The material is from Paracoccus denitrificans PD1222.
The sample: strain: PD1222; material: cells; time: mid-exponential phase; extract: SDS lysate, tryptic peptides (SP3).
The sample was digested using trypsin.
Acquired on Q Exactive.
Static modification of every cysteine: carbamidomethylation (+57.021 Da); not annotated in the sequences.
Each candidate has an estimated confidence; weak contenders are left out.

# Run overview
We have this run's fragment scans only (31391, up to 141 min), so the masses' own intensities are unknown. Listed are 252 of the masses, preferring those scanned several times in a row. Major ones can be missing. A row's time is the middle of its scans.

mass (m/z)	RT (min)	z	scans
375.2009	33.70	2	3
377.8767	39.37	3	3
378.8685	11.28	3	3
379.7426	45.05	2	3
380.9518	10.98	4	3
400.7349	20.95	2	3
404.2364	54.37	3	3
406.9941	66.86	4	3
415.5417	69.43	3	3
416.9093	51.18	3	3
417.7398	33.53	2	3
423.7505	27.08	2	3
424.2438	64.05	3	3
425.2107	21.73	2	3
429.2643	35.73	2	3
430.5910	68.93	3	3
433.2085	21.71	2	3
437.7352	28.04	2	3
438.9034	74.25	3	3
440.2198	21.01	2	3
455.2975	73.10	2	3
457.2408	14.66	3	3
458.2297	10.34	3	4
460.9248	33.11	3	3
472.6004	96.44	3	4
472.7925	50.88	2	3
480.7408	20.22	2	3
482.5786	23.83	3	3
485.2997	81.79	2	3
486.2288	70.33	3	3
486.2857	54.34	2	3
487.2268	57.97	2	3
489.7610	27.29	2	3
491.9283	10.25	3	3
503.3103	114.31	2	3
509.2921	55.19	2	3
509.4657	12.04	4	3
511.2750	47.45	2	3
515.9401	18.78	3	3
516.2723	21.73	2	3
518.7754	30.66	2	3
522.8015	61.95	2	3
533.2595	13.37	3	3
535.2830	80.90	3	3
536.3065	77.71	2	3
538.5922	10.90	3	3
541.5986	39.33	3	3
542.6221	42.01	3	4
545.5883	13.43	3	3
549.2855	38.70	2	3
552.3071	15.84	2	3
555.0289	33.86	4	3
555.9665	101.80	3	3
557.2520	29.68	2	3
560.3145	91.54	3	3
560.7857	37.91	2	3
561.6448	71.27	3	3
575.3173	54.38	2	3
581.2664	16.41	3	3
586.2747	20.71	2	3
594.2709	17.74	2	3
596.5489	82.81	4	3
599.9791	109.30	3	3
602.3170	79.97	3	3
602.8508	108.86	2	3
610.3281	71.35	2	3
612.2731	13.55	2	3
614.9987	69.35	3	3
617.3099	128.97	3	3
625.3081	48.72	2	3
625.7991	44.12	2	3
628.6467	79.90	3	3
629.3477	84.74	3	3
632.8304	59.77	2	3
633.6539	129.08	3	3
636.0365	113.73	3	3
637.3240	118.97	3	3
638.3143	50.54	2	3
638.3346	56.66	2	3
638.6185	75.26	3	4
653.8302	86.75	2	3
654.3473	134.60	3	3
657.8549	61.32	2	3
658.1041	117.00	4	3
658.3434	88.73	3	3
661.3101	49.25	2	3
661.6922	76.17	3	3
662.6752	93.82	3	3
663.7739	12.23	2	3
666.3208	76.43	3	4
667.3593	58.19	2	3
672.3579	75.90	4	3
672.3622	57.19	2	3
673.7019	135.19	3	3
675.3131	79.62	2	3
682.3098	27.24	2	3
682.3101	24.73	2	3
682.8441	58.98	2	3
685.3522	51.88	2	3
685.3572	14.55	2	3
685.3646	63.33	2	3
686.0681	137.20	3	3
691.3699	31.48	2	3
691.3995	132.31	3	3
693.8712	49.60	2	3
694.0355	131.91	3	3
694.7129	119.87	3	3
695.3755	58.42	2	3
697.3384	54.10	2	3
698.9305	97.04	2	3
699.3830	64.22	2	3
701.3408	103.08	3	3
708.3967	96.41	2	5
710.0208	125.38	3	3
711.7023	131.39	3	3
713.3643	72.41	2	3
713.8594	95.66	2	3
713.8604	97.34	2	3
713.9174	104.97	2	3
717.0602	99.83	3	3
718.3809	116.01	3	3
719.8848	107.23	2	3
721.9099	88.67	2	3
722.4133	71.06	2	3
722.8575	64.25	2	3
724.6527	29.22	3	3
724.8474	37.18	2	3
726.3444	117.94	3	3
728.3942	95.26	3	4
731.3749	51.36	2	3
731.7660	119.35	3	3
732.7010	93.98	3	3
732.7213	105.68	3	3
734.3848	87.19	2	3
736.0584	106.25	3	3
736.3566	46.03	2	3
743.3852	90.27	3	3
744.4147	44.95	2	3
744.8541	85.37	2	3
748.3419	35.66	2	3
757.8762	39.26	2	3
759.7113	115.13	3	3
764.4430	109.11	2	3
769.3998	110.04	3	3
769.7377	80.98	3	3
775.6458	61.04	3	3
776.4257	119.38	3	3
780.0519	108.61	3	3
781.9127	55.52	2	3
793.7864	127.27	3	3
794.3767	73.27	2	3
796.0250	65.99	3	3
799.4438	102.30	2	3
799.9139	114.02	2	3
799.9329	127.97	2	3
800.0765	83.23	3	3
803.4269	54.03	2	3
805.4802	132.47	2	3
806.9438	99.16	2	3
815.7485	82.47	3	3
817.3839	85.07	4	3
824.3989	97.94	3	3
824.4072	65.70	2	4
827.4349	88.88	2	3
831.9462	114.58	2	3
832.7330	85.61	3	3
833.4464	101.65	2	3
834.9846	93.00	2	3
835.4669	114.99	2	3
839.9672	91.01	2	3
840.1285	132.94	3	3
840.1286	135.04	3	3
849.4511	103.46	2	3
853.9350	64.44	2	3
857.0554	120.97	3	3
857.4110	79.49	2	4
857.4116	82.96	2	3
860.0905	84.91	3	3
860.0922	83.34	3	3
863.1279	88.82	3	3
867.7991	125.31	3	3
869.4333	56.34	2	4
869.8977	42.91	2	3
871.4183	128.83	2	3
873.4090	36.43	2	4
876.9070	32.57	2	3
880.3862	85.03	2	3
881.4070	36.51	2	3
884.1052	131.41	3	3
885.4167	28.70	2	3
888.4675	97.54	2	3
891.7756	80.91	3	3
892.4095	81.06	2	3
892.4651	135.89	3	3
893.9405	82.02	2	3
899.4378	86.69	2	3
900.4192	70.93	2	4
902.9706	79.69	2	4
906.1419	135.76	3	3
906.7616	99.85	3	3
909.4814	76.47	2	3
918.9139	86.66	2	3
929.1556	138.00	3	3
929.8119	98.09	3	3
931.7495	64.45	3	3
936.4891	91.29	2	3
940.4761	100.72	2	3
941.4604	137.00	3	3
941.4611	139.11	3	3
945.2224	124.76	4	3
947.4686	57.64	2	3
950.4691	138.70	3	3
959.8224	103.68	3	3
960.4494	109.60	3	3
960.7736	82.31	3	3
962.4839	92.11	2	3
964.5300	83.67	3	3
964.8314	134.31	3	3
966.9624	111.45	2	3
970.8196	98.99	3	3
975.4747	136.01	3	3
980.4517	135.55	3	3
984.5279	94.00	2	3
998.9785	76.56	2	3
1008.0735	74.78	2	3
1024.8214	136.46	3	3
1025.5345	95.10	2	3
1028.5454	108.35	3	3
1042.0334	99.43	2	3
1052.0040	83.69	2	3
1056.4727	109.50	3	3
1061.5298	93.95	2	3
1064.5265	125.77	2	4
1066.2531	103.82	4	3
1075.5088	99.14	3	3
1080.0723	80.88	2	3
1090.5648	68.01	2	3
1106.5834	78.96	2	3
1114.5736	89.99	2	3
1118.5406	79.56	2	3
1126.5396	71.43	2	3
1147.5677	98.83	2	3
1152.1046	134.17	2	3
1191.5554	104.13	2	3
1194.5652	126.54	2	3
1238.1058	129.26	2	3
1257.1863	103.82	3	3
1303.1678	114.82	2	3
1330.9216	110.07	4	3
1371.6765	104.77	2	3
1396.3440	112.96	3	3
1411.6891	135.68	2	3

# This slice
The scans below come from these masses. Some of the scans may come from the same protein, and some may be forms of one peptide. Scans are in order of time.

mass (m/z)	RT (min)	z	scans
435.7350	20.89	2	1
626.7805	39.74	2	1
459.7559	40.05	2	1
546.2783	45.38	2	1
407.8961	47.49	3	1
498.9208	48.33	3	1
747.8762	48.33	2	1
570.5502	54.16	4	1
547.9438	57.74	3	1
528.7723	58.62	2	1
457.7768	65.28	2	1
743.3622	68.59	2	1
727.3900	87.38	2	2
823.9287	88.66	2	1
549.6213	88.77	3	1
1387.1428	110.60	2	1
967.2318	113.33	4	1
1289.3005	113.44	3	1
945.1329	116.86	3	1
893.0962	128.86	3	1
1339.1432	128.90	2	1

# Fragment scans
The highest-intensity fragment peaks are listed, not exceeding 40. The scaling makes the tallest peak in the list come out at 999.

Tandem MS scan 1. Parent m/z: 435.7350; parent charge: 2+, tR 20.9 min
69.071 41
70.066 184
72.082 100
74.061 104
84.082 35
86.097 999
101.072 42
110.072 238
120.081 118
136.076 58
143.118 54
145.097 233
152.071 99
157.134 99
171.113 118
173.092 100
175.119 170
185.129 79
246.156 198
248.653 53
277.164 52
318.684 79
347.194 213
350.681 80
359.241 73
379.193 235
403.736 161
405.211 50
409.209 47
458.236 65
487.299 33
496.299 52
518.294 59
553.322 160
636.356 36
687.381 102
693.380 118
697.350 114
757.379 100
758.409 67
What each peak is: {"imm. L/I": 86.10, "imm. H": 110.07, "a2": 143.12, "internal-LA-CO": 157.13, "b2": 171.11, "y1": 175.12, "internal-LA": 185.13, "y2": 246.16, "y4++": 248.65, "y5++": 277.16, "y6-CH4SO++": 318.68, "y7-CH4SO++": 347.19, "y6++": 350.68, "y3": 359.24, "y7++": 379.19, "precursor-CH4SO++": 403.74, "y4": 496.30, "y5": 553.32, "y6-CH4SO": 636.36, "y7-CH4SO": 693.38, "y7": 757.38}
Match: IGM[Oxidation]GHLAR
ID confidence: 99%
Source protein: Flagellin modification protein FlmD (Pden_0088, A1AY61)

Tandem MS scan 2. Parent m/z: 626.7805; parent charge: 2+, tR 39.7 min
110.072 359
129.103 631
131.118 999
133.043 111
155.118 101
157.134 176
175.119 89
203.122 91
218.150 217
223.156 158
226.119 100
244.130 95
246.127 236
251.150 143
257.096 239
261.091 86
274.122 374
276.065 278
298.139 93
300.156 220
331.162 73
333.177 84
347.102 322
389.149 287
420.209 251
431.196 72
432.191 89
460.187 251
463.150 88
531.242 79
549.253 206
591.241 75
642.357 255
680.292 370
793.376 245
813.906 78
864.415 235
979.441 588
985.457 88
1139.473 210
What each peak is: {"imm. C(cam)": 133.04, "y2": 218.15, "internal-DK": 244.13, "a2": 246.13, "internal-ME": 261.09, "b2": 274.12, "internal-CD": 276.07, "internal-DAL": 300.16, "internal-SDK": 331.16, "y3": 333.18, "internal-CDA": 347.10, "b3": 389.15, "y4": 420.21, "internal-DALM": 431.20, "a4": 432.19, "b4": 460.19, "internal-MESD": 463.15, "y5-H2O": 531.24, "y5": 549.25, "y6": 680.29, "y7": 793.38, "y8": 864.42, "y9": 979.44, "y10": 1139.47}
Match: LCDALMESDKA
ID confidence: 99%
Source protein: Flagellin modification protein FlmD (Pden_0088, A1AY61)

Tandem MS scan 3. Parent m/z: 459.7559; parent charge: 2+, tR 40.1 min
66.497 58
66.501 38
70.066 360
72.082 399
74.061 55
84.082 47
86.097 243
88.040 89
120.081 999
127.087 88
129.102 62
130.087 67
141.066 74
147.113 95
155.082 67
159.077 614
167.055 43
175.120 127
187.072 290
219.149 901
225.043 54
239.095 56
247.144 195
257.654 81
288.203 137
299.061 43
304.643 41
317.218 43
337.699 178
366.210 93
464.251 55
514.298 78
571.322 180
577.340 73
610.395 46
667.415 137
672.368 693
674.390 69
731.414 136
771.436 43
What each peak is: {"imm. P": 70.07, "imm. V": 72.08, "imm. T": 74.06, "imm. L/I": 86.10, "imm. F": 120.08, "internal-GP-CO": 127.09, "internal-TG-H2O": 141.07, "internal-GP": 155.08, "internal-TG": 159.08, "y1": 175.12, "a2": 219.15, "b2": 247.14, "y4++": 257.65, "y2": 288.20, "y4": 514.30, "y5": 571.32, "y6": 672.37, "y7": 771.44}
Match: FVTGPELR
ID confidence: 99%
Source protein: Flagellin modification protein FlmD (Pden_0088, A1AY61)

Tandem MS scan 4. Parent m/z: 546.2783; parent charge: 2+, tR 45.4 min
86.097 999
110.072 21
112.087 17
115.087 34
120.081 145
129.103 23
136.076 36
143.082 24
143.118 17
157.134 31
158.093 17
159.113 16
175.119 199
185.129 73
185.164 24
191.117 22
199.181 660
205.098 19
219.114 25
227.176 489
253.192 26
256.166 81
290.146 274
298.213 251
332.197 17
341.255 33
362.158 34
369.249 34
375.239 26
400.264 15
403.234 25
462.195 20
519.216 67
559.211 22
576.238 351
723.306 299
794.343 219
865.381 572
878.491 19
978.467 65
What each peak is: {"imm. L/I": 86.10, "imm. R-NH3": 112.09, "internal-AA-CO": 115.09, "imm. F": 120.08, "internal-AA": 143.08, "internal-LA-CO": 157.13, "y1-NH3": 158.09, "y1": 175.12, "internal-LA": 185.13, "internal-AF-CO": 191.12, "a2": 199.18, "internal-FG": 205.10, "internal-AF": 219.11, "b2": 227.18, "internal-LAA": 256.17, "y2": 290.15, "b3": 298.21, "a4": 341.26, "y7++": 362.16, "b4": 369.25, "internal-LAAF": 403.23, "y4": 462.20, "y5": 519.22, "y6-NH3": 559.21, "y6": 576.24, "y7": 723.31, "y8": 794.34, "y9": 865.38, "y10": 978.47}
Match: ILAAFGGGDDR
ID confidence: 99%
Source protein: Flagellin modification protein FlmD (Pden_0088, A1AY61)

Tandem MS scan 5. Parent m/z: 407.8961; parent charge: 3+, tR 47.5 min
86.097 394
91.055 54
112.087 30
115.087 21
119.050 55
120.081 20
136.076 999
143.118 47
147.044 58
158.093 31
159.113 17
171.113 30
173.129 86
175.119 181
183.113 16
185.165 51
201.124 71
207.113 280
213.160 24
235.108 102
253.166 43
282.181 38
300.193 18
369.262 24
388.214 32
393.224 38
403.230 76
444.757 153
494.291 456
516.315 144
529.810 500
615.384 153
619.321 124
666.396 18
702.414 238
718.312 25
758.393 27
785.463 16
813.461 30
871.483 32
What each peak is: {"imm. L/I": 86.10, "imm. R-NH3": 112.09, "imm. F": 120.08, "imm. Y": 136.08, "internal-AV-CO": 143.12, "y1-NH3": 158.09, "internal-AV": 171.11, "y1": 175.12, "internal-VL-CO": 185.17, "a2": 207.11, "internal-VL": 213.16, "b2": 235.11, "internal-VLR": 369.26, "y6++": 388.21, "y3": 393.22, "y7++": 444.76, "y8++": 494.29, "y9++": 529.81, "y5": 619.32, "y6-NH3": 758.39, "y7-NH3": 871.48}
Match: YAVLRPEFAR
ID confidence: 99%
Source protein: Flagellin modification protein FlmD (Pden_0088, A1AY61)
Likely co-fragmented peptide: ISVLIDR, 2+, precursor 408.25. Ions: b2 201.12, b3 300.19, y3 403.23, y4 516.32, y5 615.38, y6 702.41

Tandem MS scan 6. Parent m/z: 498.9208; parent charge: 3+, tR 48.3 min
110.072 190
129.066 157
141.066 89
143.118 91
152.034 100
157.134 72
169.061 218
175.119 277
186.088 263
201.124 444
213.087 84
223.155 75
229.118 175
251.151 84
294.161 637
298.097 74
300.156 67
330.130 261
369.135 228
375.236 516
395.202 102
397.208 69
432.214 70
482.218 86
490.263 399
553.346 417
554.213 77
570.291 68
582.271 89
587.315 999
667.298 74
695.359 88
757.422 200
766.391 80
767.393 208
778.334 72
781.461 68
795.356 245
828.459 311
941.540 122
What each peak is: {"imm. H": 110.07, "internal-AG": 129.07, "b2-NH3": 169.06, "y1": 175.12, "b2": 186.09, "internal-SL": 201.12, "internal-PD": 213.09, "internal-HI-CO": 223.16, "internal-HI": 251.15, "y5++": 294.16, "internal-CH": 298.10, "internal-ACH": 369.14, "y3": 375.24, "internal-ACHI": 482.22, "y4": 490.26, "b5": 554.21, "y5-NH3": 570.29, "y5": 587.32, "b6": 667.30, "y7": 757.42, "b8-NH3": 778.33, "b8": 795.36, "y8": 828.46, "y9": 941.54}
Match: GQACHIAGLPDSLR
ID confidence: 99%
Source protein: Flagellin modification protein FlmD (Pden_0088, A1AY61)

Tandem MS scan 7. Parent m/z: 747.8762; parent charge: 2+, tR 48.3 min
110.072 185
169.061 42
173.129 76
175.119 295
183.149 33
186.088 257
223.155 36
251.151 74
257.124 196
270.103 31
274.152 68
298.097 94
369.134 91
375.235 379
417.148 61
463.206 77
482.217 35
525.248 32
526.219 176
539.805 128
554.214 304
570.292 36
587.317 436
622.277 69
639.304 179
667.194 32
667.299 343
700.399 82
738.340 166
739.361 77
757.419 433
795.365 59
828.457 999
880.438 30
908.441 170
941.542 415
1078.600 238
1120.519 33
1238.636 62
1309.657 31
Same neutral mass as scan 6, in a different charge state and at about the same time. Shared peaks include scan 6's b5, b6, y1, y3, y5, y7, y8 and y9.
What each peak is: {"imm. H": 110.07, "b2-NH3": 169.06, "y1": 175.12, "b2": 186.09, "internal-HI-CO": 223.16, "internal-HI": 251.15, "b3": 257.12, "internal-CH-CO": 270.10, "internal-CH": 298.10, "internal-ACH": 369.13, "y3": 375.24, "internal-ACHI": 482.22, "a5": 526.22, "y10++": 539.81, "b5": 554.21, "y5-NH3": 570.29, "y5": 587.32, "a6": 639.30, "b6": 667.30, "y6": 700.40, "b7": 738.34, "precursor-NH3++": 739.36, "y7": 757.42, "y8": 828.46, "b9": 908.44, "y9": 941.54, "y10": 1078.60, "b11": 1120.52, "y11": 1238.64, "y12": 1309.66}
Match: GQACHIAGLPDSLR
ID confidence: 99%
Source protein: Flagellin modification protein FlmD (Pden_0088, A1AY61)

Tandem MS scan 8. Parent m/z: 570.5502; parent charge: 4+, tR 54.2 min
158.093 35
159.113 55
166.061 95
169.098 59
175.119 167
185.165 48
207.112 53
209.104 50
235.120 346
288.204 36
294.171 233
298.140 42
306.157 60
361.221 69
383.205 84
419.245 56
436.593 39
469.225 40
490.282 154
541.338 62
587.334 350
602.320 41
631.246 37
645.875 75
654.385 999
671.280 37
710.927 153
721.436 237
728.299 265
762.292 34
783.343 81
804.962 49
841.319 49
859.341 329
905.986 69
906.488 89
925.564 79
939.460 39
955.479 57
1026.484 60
What each peak is: {"y1-NH3": 158.09, "internal-PA": 169.10, "y1": 175.12, "internal-HA": 209.10, "b2": 235.12, "y2": 288.20, "y5++": 294.17, "b3": 306.16, "internal-PER": 383.21, "y3": 419.25, "y11+++": 436.59, "y4": 490.28, "y9++": 541.34, "y5": 587.33, "y11-NH3++": 645.88, "y11++": 654.39, "b6": 671.28, "y12++": 710.93, "internal-PERPLK": 721.44, "b7": 728.30, "y14++": 804.96, "b8": 859.34, "y16++": 905.99, "y16++ M+1": 906.49, "y8": 925.56}
Match: PHAYSDGMLPERPLKPAMLR
ID confidence: 99%
Source protein: DUF983 domain-containing protein (Pden_3981, A1B953)

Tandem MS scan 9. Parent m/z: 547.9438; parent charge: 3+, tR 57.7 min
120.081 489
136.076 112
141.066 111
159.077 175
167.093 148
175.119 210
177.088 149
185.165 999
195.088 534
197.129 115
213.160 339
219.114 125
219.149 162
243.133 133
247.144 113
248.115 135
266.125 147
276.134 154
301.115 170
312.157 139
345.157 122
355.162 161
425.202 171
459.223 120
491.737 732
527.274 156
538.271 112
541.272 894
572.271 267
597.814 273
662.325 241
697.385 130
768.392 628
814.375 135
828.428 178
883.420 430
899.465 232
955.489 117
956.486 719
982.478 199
What each peak is: {"imm. F": 120.08, "y2-H2O": 159.08, "y2": 177.09, "internal-FGA": 276.13, "b3": 425.20, "b10++": 491.74, "b11++": 541.27, "b12++": 597.81, "b13++": 662.33, "b8": 814.38, "y11": 956.49, "b10": 982.48}
Match: RMHGFGAGPAVIEAAAS
ID confidence: 99%
Source protein: DUF983 domain-containing protein (Pden_3981, A1B953)

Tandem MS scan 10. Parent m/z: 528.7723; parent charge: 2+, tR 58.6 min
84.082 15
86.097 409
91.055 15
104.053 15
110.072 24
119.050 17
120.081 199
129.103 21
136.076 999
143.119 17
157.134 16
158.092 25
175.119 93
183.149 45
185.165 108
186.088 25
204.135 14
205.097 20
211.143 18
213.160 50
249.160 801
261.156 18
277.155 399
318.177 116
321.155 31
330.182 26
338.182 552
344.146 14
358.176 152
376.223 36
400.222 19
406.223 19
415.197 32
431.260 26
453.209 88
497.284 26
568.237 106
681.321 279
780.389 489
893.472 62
What each peak is: {"imm. L/I": 86.10, "imm. Y": 136.08, "y1-NH3": 158.09, "y1": 175.12, "internal-LV-CO": 185.17, "internal-LV": 213.16, "a2": 249.16, "b2": 277.16, "y2-NH3": 321.16, "y2": 338.18, "internal-LDD": 344.15, "b3": 376.22, "y3": 453.21, "y4": 568.24, "y5": 681.32, "y6": 780.39, "y7": 893.47}
Match: YLVLDDYR
ID confidence: 99%
Source protein: Flagellin modification protein FlmD (Pden_0088, A1AY61)

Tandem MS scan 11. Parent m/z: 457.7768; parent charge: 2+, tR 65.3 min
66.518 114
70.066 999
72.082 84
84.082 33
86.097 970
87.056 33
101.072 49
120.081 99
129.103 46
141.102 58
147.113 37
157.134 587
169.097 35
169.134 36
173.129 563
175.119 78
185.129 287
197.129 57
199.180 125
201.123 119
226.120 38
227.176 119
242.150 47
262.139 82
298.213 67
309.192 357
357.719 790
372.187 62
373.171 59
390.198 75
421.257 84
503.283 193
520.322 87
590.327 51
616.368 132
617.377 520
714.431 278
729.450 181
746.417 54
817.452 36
What each peak is: {"imm. P": 70.07, "imm. V": 72.08, "imm. L/I": 86.10, "imm. F": 120.08, "internal-PV-CO": 169.13, "a2": 173.13, "y1": 175.12, "internal-PV": 197.13, "b2": 201.12, "y5++": 309.19, "y6++": 357.72, "y3": 421.26, "y4": 520.32, "y5": 617.38, "y6": 714.43}
Match: SLPPVVFR
ID confidence: 99%
Source protein: Flagellin modification protein FlmD (Pden_0088, A1AY61)
Likely co-fragmented peptide: ALLLLQDK, 2+, precursor 457.29. Ions: y1 147.11, b2 185.13, y2 262.14, b3 298.21, y3 390.20, y4 503.28, y5 616.37, y6 729.45

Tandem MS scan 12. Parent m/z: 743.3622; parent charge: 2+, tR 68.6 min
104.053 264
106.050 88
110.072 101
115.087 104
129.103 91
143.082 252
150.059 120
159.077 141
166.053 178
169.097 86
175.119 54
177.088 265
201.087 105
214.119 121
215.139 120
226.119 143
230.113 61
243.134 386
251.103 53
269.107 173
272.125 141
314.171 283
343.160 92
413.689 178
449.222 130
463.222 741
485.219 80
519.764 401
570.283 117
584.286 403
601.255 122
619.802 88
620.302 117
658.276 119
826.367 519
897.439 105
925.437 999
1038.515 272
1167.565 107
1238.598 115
Against scan 9, the neutral mass is about 156.10 Da lighter. The peaks in common include that scan's y2. Shifted by that mass, divided by the ion's charge: that scan's b3 to 269.11 (b2 here), b8 to 658.28 (b7 here), b10 to 826.37 (b9 here), b10++ to 413.69 (b9++ here), b11++ to 463.22 (b10++ here).
What each peak is: {"imm. M": 104.05, "y1": 106.05, "imm. H": 110.07, "internal-AA-CO": 115.09, "internal-AA": 143.08, "y2-H2O": 159.08, "internal-PA": 169.10, "y2": 177.09, "internal-EA": 201.09, "internal-AAA": 214.12, "internal-IE-CO": 215.14, "internal-AGP": 226.12, "y3-H2O": 230.11, "internal-IE": 243.13, "b2": 269.11, "internal-EAA": 272.13, "internal-IEA": 314.17, "internal-EAAA": 343.16, "b9++": 413.69, "b10++": 463.22, "b11++": 519.76, "b12++": 584.29, "b6": 601.26, "b13++": 619.80, "b13++ M+1": 620.30, "b7": 658.28, "b9": 826.37, "a10": 897.44, "b10": 925.44, "b11": 1038.52, "b12": 1167.57, "b13": 1238.60}
Match: MHGFGAGPAVIEAAAS
ID confidence: 99%
Source protein: DUF983 domain-containing protein (Pden_3981, A1B953)

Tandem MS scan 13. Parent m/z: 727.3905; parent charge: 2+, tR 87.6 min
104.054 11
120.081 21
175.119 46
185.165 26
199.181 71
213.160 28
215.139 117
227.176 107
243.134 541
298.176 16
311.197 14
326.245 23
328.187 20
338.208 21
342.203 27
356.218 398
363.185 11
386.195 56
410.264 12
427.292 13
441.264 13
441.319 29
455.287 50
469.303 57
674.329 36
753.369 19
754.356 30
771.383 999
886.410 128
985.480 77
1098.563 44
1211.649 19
What each peak is: {"imm. M": 104.05, "y1": 175.12, "internal-LV-CO": 185.17, "internal-LL-CO": 199.18, "internal-LV": 213.16, "a2": 215.14, "internal-LL": 227.18, "b2": 243.13, "internal-LLV": 326.25, "internal-LVD": 328.19, "b3-H2O": 338.21, "b3": 356.22, "y7++": 386.20, "internal-ELLV": 455.29, "b4": 469.30, "y6": 674.33, "y7-H2O": 753.37, "y7-NH3": 754.36, "y7": 771.38, "y8": 886.41, "y9": 985.48, "y10": 1098.56, "y11": 1211.65}
Match: IELLVDPPAMAER
ID confidence: 99%
Source protein: Flagellin modification protein FlmD (Pden_0088, A1AY61)

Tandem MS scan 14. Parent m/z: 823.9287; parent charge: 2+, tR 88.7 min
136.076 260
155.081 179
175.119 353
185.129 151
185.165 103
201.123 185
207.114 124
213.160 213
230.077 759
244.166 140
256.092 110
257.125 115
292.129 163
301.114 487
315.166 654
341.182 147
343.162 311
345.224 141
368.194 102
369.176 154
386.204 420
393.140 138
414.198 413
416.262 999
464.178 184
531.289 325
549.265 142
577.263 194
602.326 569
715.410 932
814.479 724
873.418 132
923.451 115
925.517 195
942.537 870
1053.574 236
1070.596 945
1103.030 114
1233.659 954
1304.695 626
What each peak is: {"imm. Y": 136.08, "y1": 175.12, "internal-IA": 185.13, "internal-VL-CO": 185.17, "internal-VL": 213.16, "b3": 230.08, "internal-QQ": 257.13, "internal-YQ": 292.13, "a4": 315.17, "b4": 343.16, "y3": 345.22, "a5": 386.20, "b5": 414.20, "y4": 416.26, "y5": 531.29, "a6": 549.27, "b6": 577.26, "y6": 602.33, "y7": 715.41, "y8": 814.48, "y9-NH3": 925.52, "y9": 942.54, "y10-NH3": 1053.57, "y10": 1070.60, "y11": 1233.66, "y12": 1304.70}
Match: GGDIAYQQVLADAGLR
ID confidence: 99%
Source protein: Flagellin modification protein FlmD (Pden_0088, A1AY61)

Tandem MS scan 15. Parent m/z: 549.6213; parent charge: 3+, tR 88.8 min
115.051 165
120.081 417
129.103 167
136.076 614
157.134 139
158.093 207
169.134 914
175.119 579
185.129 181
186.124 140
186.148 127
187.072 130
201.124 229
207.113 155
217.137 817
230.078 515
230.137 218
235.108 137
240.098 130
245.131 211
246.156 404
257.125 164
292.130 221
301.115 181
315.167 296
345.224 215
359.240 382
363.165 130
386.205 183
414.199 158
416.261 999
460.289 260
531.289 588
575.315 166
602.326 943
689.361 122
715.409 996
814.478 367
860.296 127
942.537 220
Same neutral mass as scan 14, in a different charge state and at about the same time. The peaks in common include scan 14's y1, y3, y4, y5, y6, y7, y8 and y9.
What each peak is: {"b2": 115.05, "imm. Y": 136.08, "internal-IA-CO": 157.13, "y1-NH3": 158.09, "y1": 175.12, "internal-IA": 185.13, "internal-AD": 187.07, "internal-AY-CO": 207.11, "b3": 230.08, "internal-AY": 235.11, "internal-QQ": 257.13, "internal-YQ": 292.13, "y3": 345.22, "internal-AYQ": 363.17, "a5": 386.21, "b5": 414.20, "y4": 416.26, "y5": 531.29, "y6": 602.33, "y7": 715.41, "y8": 814.48, "y9": 942.54}
Match: GGDIAYQQVLADAGLR
ID confidence: 99%
Source protein: Flagellin modification protein FlmD (Pden_0088, A1AY61)

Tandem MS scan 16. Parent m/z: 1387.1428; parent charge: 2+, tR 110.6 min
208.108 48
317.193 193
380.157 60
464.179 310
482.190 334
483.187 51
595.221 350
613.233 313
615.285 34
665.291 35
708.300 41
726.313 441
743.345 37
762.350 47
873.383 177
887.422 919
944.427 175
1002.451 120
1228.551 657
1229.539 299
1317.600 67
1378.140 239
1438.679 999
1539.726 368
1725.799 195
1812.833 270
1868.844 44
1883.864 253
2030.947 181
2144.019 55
What each peak is: {"b2-H2O": 208.11, "y3": 317.19, "b4-H2O": 380.16, "b5-NH3": 482.19, "b6-NH3": 613.23, "internal-PGDTML": 615.29, "b7-NH3": 726.31, "b7": 743.35, "b8-NH3": 873.38, "y9": 887.42, "b9-NH3": 944.43, "y10": 1002.45, "y12": 1228.55, "b12-H2O": 1317.60, "precursor-H2O++": 1378.14, "y14": 1438.68, "y15": 1539.73, "y16": 1725.80, "y17": 1812.83, "b17-H2O": 1868.84, "y18": 1883.86, "y19": 2030.95, "y20": 2144.02}
Match: QPGDTMLFASWTPLPEDGPATEDAAR
ID confidence: 90%
Source protein: Flagellin modification protein FlmD (Pden_0088, A1AY61)

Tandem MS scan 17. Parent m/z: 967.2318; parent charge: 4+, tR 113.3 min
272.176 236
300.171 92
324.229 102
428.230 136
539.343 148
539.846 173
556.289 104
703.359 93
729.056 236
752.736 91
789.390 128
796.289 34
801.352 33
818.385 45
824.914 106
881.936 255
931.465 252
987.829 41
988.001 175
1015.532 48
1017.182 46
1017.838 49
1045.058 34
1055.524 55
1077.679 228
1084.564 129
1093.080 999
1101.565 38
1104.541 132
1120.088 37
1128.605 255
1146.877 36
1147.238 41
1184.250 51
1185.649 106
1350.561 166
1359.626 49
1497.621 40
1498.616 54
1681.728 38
What each peak is: {"y2": 272.18, "b2": 300.17, "internal-PIL": 324.23, "b3": 428.23, "b4": 556.29, "b5": 703.36, "y18+++": 729.06, "y19+++": 752.74, "y12++": 789.39, "b6-NH3": 801.35, "b6": 818.39, "y13++": 824.91, "y14++": 881.94, "y15++": 931.47, "y26+++": 987.83, "y16++": 988.00, "y8-NH3": 1084.56, "y18++": 1093.08, "y19-NH3++": 1120.09, "y19++": 1128.61, "b12": 1350.56, "b13": 1497.62, "b13 M+1": 1498.62, "b15": 1681.73}
Match: WLQQFDSSGEGDFLAPILVNASPYERPEQYRPR
ID confidence: 99%
Source protein: Flagellin modification protein FlmD (Pden_0088, A1AY61)

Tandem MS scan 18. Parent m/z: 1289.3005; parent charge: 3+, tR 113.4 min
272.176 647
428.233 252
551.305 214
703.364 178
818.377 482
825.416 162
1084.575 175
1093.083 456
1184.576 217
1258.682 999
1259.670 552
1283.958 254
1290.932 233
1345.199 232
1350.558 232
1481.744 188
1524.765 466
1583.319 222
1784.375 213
Same neutral mass as scan 17, in a different charge state and at about the same time. Shared peaks include scan 17's b3, b5, b6, b12, y2 and y18++.
What each peak is: {"y2": 272.18, "b3": 428.23, "y8++": 551.31, "b5": 703.36, "b6": 818.38, "y8-NH3": 1084.58, "y18++": 1093.08, "y21++": 1258.68, "b12": 1350.56, "y27++": 1524.77}
Match: WLQQFDSSGEGDFLAPILVNASPYERPEQYRPR
ID confidence: 60%
Source protein: Flagellin modification protein FlmD (Pden_0088, A1AY61), if the peptide is right

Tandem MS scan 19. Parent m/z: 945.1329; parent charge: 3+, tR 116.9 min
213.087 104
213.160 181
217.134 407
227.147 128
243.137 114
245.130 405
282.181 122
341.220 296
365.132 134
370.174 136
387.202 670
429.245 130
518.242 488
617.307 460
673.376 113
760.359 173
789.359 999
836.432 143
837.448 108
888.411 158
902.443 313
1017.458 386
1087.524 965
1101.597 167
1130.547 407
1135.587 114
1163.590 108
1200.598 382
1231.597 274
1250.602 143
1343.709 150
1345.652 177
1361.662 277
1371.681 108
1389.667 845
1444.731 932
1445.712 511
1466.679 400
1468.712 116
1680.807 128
What each peak is: {"internal-PD": 213.09, "internal-PF-CO": 217.13, "internal-EL": 243.14, "internal-PF": 245.13, "y3-NH3": 370.17, "y3": 387.20, "y4": 518.24, "y5": 617.31, "b6": 760.36, "y7": 789.36, "b7": 888.41, "y8": 902.44, "b8": 1017.46, "y10": 1087.52, "b9": 1130.55, "y11": 1200.60, "b10": 1231.60, "a12": 1361.66, "b12": 1389.67, "y13": 1444.73, "b13-H2O": 1468.71}
Match: RSCLGWQELTGTPFLGQIGDVMPDR
ID confidence: 99%
Source protein: Flagellin modification protein FlmD (Pden_0088, A1AY61)

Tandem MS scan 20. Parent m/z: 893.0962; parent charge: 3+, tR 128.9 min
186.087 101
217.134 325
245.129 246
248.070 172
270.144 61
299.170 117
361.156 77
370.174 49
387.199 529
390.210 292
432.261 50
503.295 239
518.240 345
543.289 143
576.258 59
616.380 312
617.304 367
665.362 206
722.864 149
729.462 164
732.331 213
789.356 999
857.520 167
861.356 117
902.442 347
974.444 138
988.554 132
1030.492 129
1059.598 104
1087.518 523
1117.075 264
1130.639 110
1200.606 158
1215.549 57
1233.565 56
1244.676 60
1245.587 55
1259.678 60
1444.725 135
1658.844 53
Relative to scan 19, this peptide measures about 156.11 Da lighter. The peaks in common include scan 19's y3, y4, y5, y7, y8, y10, y11 and y13. Shifted by that mass: that scan's b8 to 861.36 (b7 here), b9 to 974.44 (b8 here), b12 to 1233.57 (b11 here).
What each peak is: {"internal-GQ": 186.09, "internal-PF-CO": 217.13, "internal-PF": 245.13, "b2": 248.07, "internal-LGQ": 299.17, "b3": 361.16, "y3-NH3": 370.17, "y3": 387.20, "y4": 518.24, "internal-PFLGQ": 543.29, "y5": 617.30, "y13++": 722.86, "y6": 732.33, "y7": 789.36, "b7": 861.36, "y8": 902.44, "b8": 974.44, "y9": 1030.49, "y10": 1087.52, "y11": 1200.61, "b11-H2O": 1215.55, "b11": 1233.57, "y13": 1444.73}
Match: SCLGWQELTGTPFLGQIGDVMPDR
ID confidence: 99%
Source protein: Flagellin modification protein FlmD (Pden_0088, A1AY61)

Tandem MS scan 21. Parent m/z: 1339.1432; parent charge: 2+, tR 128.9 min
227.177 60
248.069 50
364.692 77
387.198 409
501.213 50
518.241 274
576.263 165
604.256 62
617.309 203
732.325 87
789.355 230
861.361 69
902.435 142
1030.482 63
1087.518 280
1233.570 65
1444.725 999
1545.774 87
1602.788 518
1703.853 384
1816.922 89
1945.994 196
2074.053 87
The same neutral mass as scan 20, at another charge and at about the same time. The peaks in common include scan 20's y3, y4, y5, y7, y8, y9, y10 and y13.
What each peak is: {"b2": 248.07, "y3": 387.20, "y4-NH3": 501.21, "y4": 518.24, "a5": 576.26, "b5": 604.26, "y5": 617.31, "b6": 732.33, "y7": 789.36, "b7": 861.36, "y8": 902.44, "y9": 1030.48, "y10": 1087.52, "b11": 1233.57, "y13": 1444.73, "y14": 1545.77, "y15": 1602.79, "y16": 1703.85, "y17": 1816.92, "y18": 1945.99, "y19": 2074.05}
Match: SCLGWQELTGTPFLGQIGDVMPDR
ID confidence: 99%
Source protein: Flagellin modification protein FlmD (Pden_0088, A1AY61)

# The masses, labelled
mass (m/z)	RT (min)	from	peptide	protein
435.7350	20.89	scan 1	IGM[Oxidation]GHLAR	Flagellin modification protein FlmD (A1AY61)
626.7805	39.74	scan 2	LCDALMESDKA	Flagellin modification protein FlmD (A1AY61)
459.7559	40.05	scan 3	FVTGPELR	Flagellin modification protein FlmD (A1AY61)
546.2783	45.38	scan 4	ILAAFGGGDDR	Flagellin modification protein FlmD (A1AY61)
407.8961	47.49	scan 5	YAVLRPEFAR	Flagellin modification protein FlmD (A1AY61)
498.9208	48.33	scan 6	GQACHIAGLPDSLR	Flagellin modification protein FlmD (A1AY61)
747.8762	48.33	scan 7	GQACHIAGLPDSLR	Flagellin modification protein FlmD (A1AY61)
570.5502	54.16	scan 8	PHAYSDGMLPERPLKPAMLR	DUF983 domain-containing protein (A1B953)
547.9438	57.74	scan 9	RMHGFGAGPAVIEAAAS	DUF983 domain-containing protein (A1B953)
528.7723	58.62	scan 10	YLVLDDYR	Flagellin modification protein FlmD (A1AY61)
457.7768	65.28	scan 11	SLPPVVFR	Flagellin modification protein FlmD (A1AY61)
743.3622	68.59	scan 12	MHGFGAGPAVIEAAAS	DUF983 domain-containing protein (A1B953)
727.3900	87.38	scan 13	IELLVDPPAMAER	Flagellin modification protein FlmD (A1AY61)
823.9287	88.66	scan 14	GGDIAYQQVLADAGLR	Flagellin modification protein FlmD (A1AY61)
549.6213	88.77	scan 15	GGDIAYQQVLADAGLR	Flagellin modification protein FlmD (A1AY61)
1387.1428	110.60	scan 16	QPGDTMLFASWTPLPEDGPATEDAAR	Flagellin modification protein FlmD (A1AY61)
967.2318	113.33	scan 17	WLQQFDSSGEGDFLAPILVNASPYERPEQYRPR	Flagellin modification protein FlmD (A1AY61)
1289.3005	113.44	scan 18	WLQQFDSSGEGDFLAPILVNASPYERPEQYRPR (uncertain)	Flagellin modification protein FlmD (A1AY61), if the peptide is right
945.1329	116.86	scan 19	RSCLGWQELTGTPFLGQIGDVMPDR	Flagellin modification protein FlmD (A1AY61)
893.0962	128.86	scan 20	SCLGWQELTGTPFLGQIGDVMPDR	Flagellin modification protein FlmD (A1AY61)
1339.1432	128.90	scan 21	SCLGWQELTGTPFLGQIGDVMPDR	Flagellin modification protein FlmD (A1AY61)

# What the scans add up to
- Scans 1, 2, 3, 4, 5, 6, 7, 10, 11, 13, 14, 15, 16, 17, 19, 20 and 21: 14 peptides of Flagellin modification protein FlmD (Pden_0088, A1AY61). These scans cover residues 2-9, 16-23, 35-74, 86-142, 156-165, 178-188, 232-244, 280-304, 312-319 and 338-348 of its 348 residues. Scan 18 may belong here too.
- Scans 8, 9 and 12: 3 peptides of DUF983 domain-containing protein (Pden_3981, A1B953). These scans cover residues 2-21 and 123-139 of its 139 residues.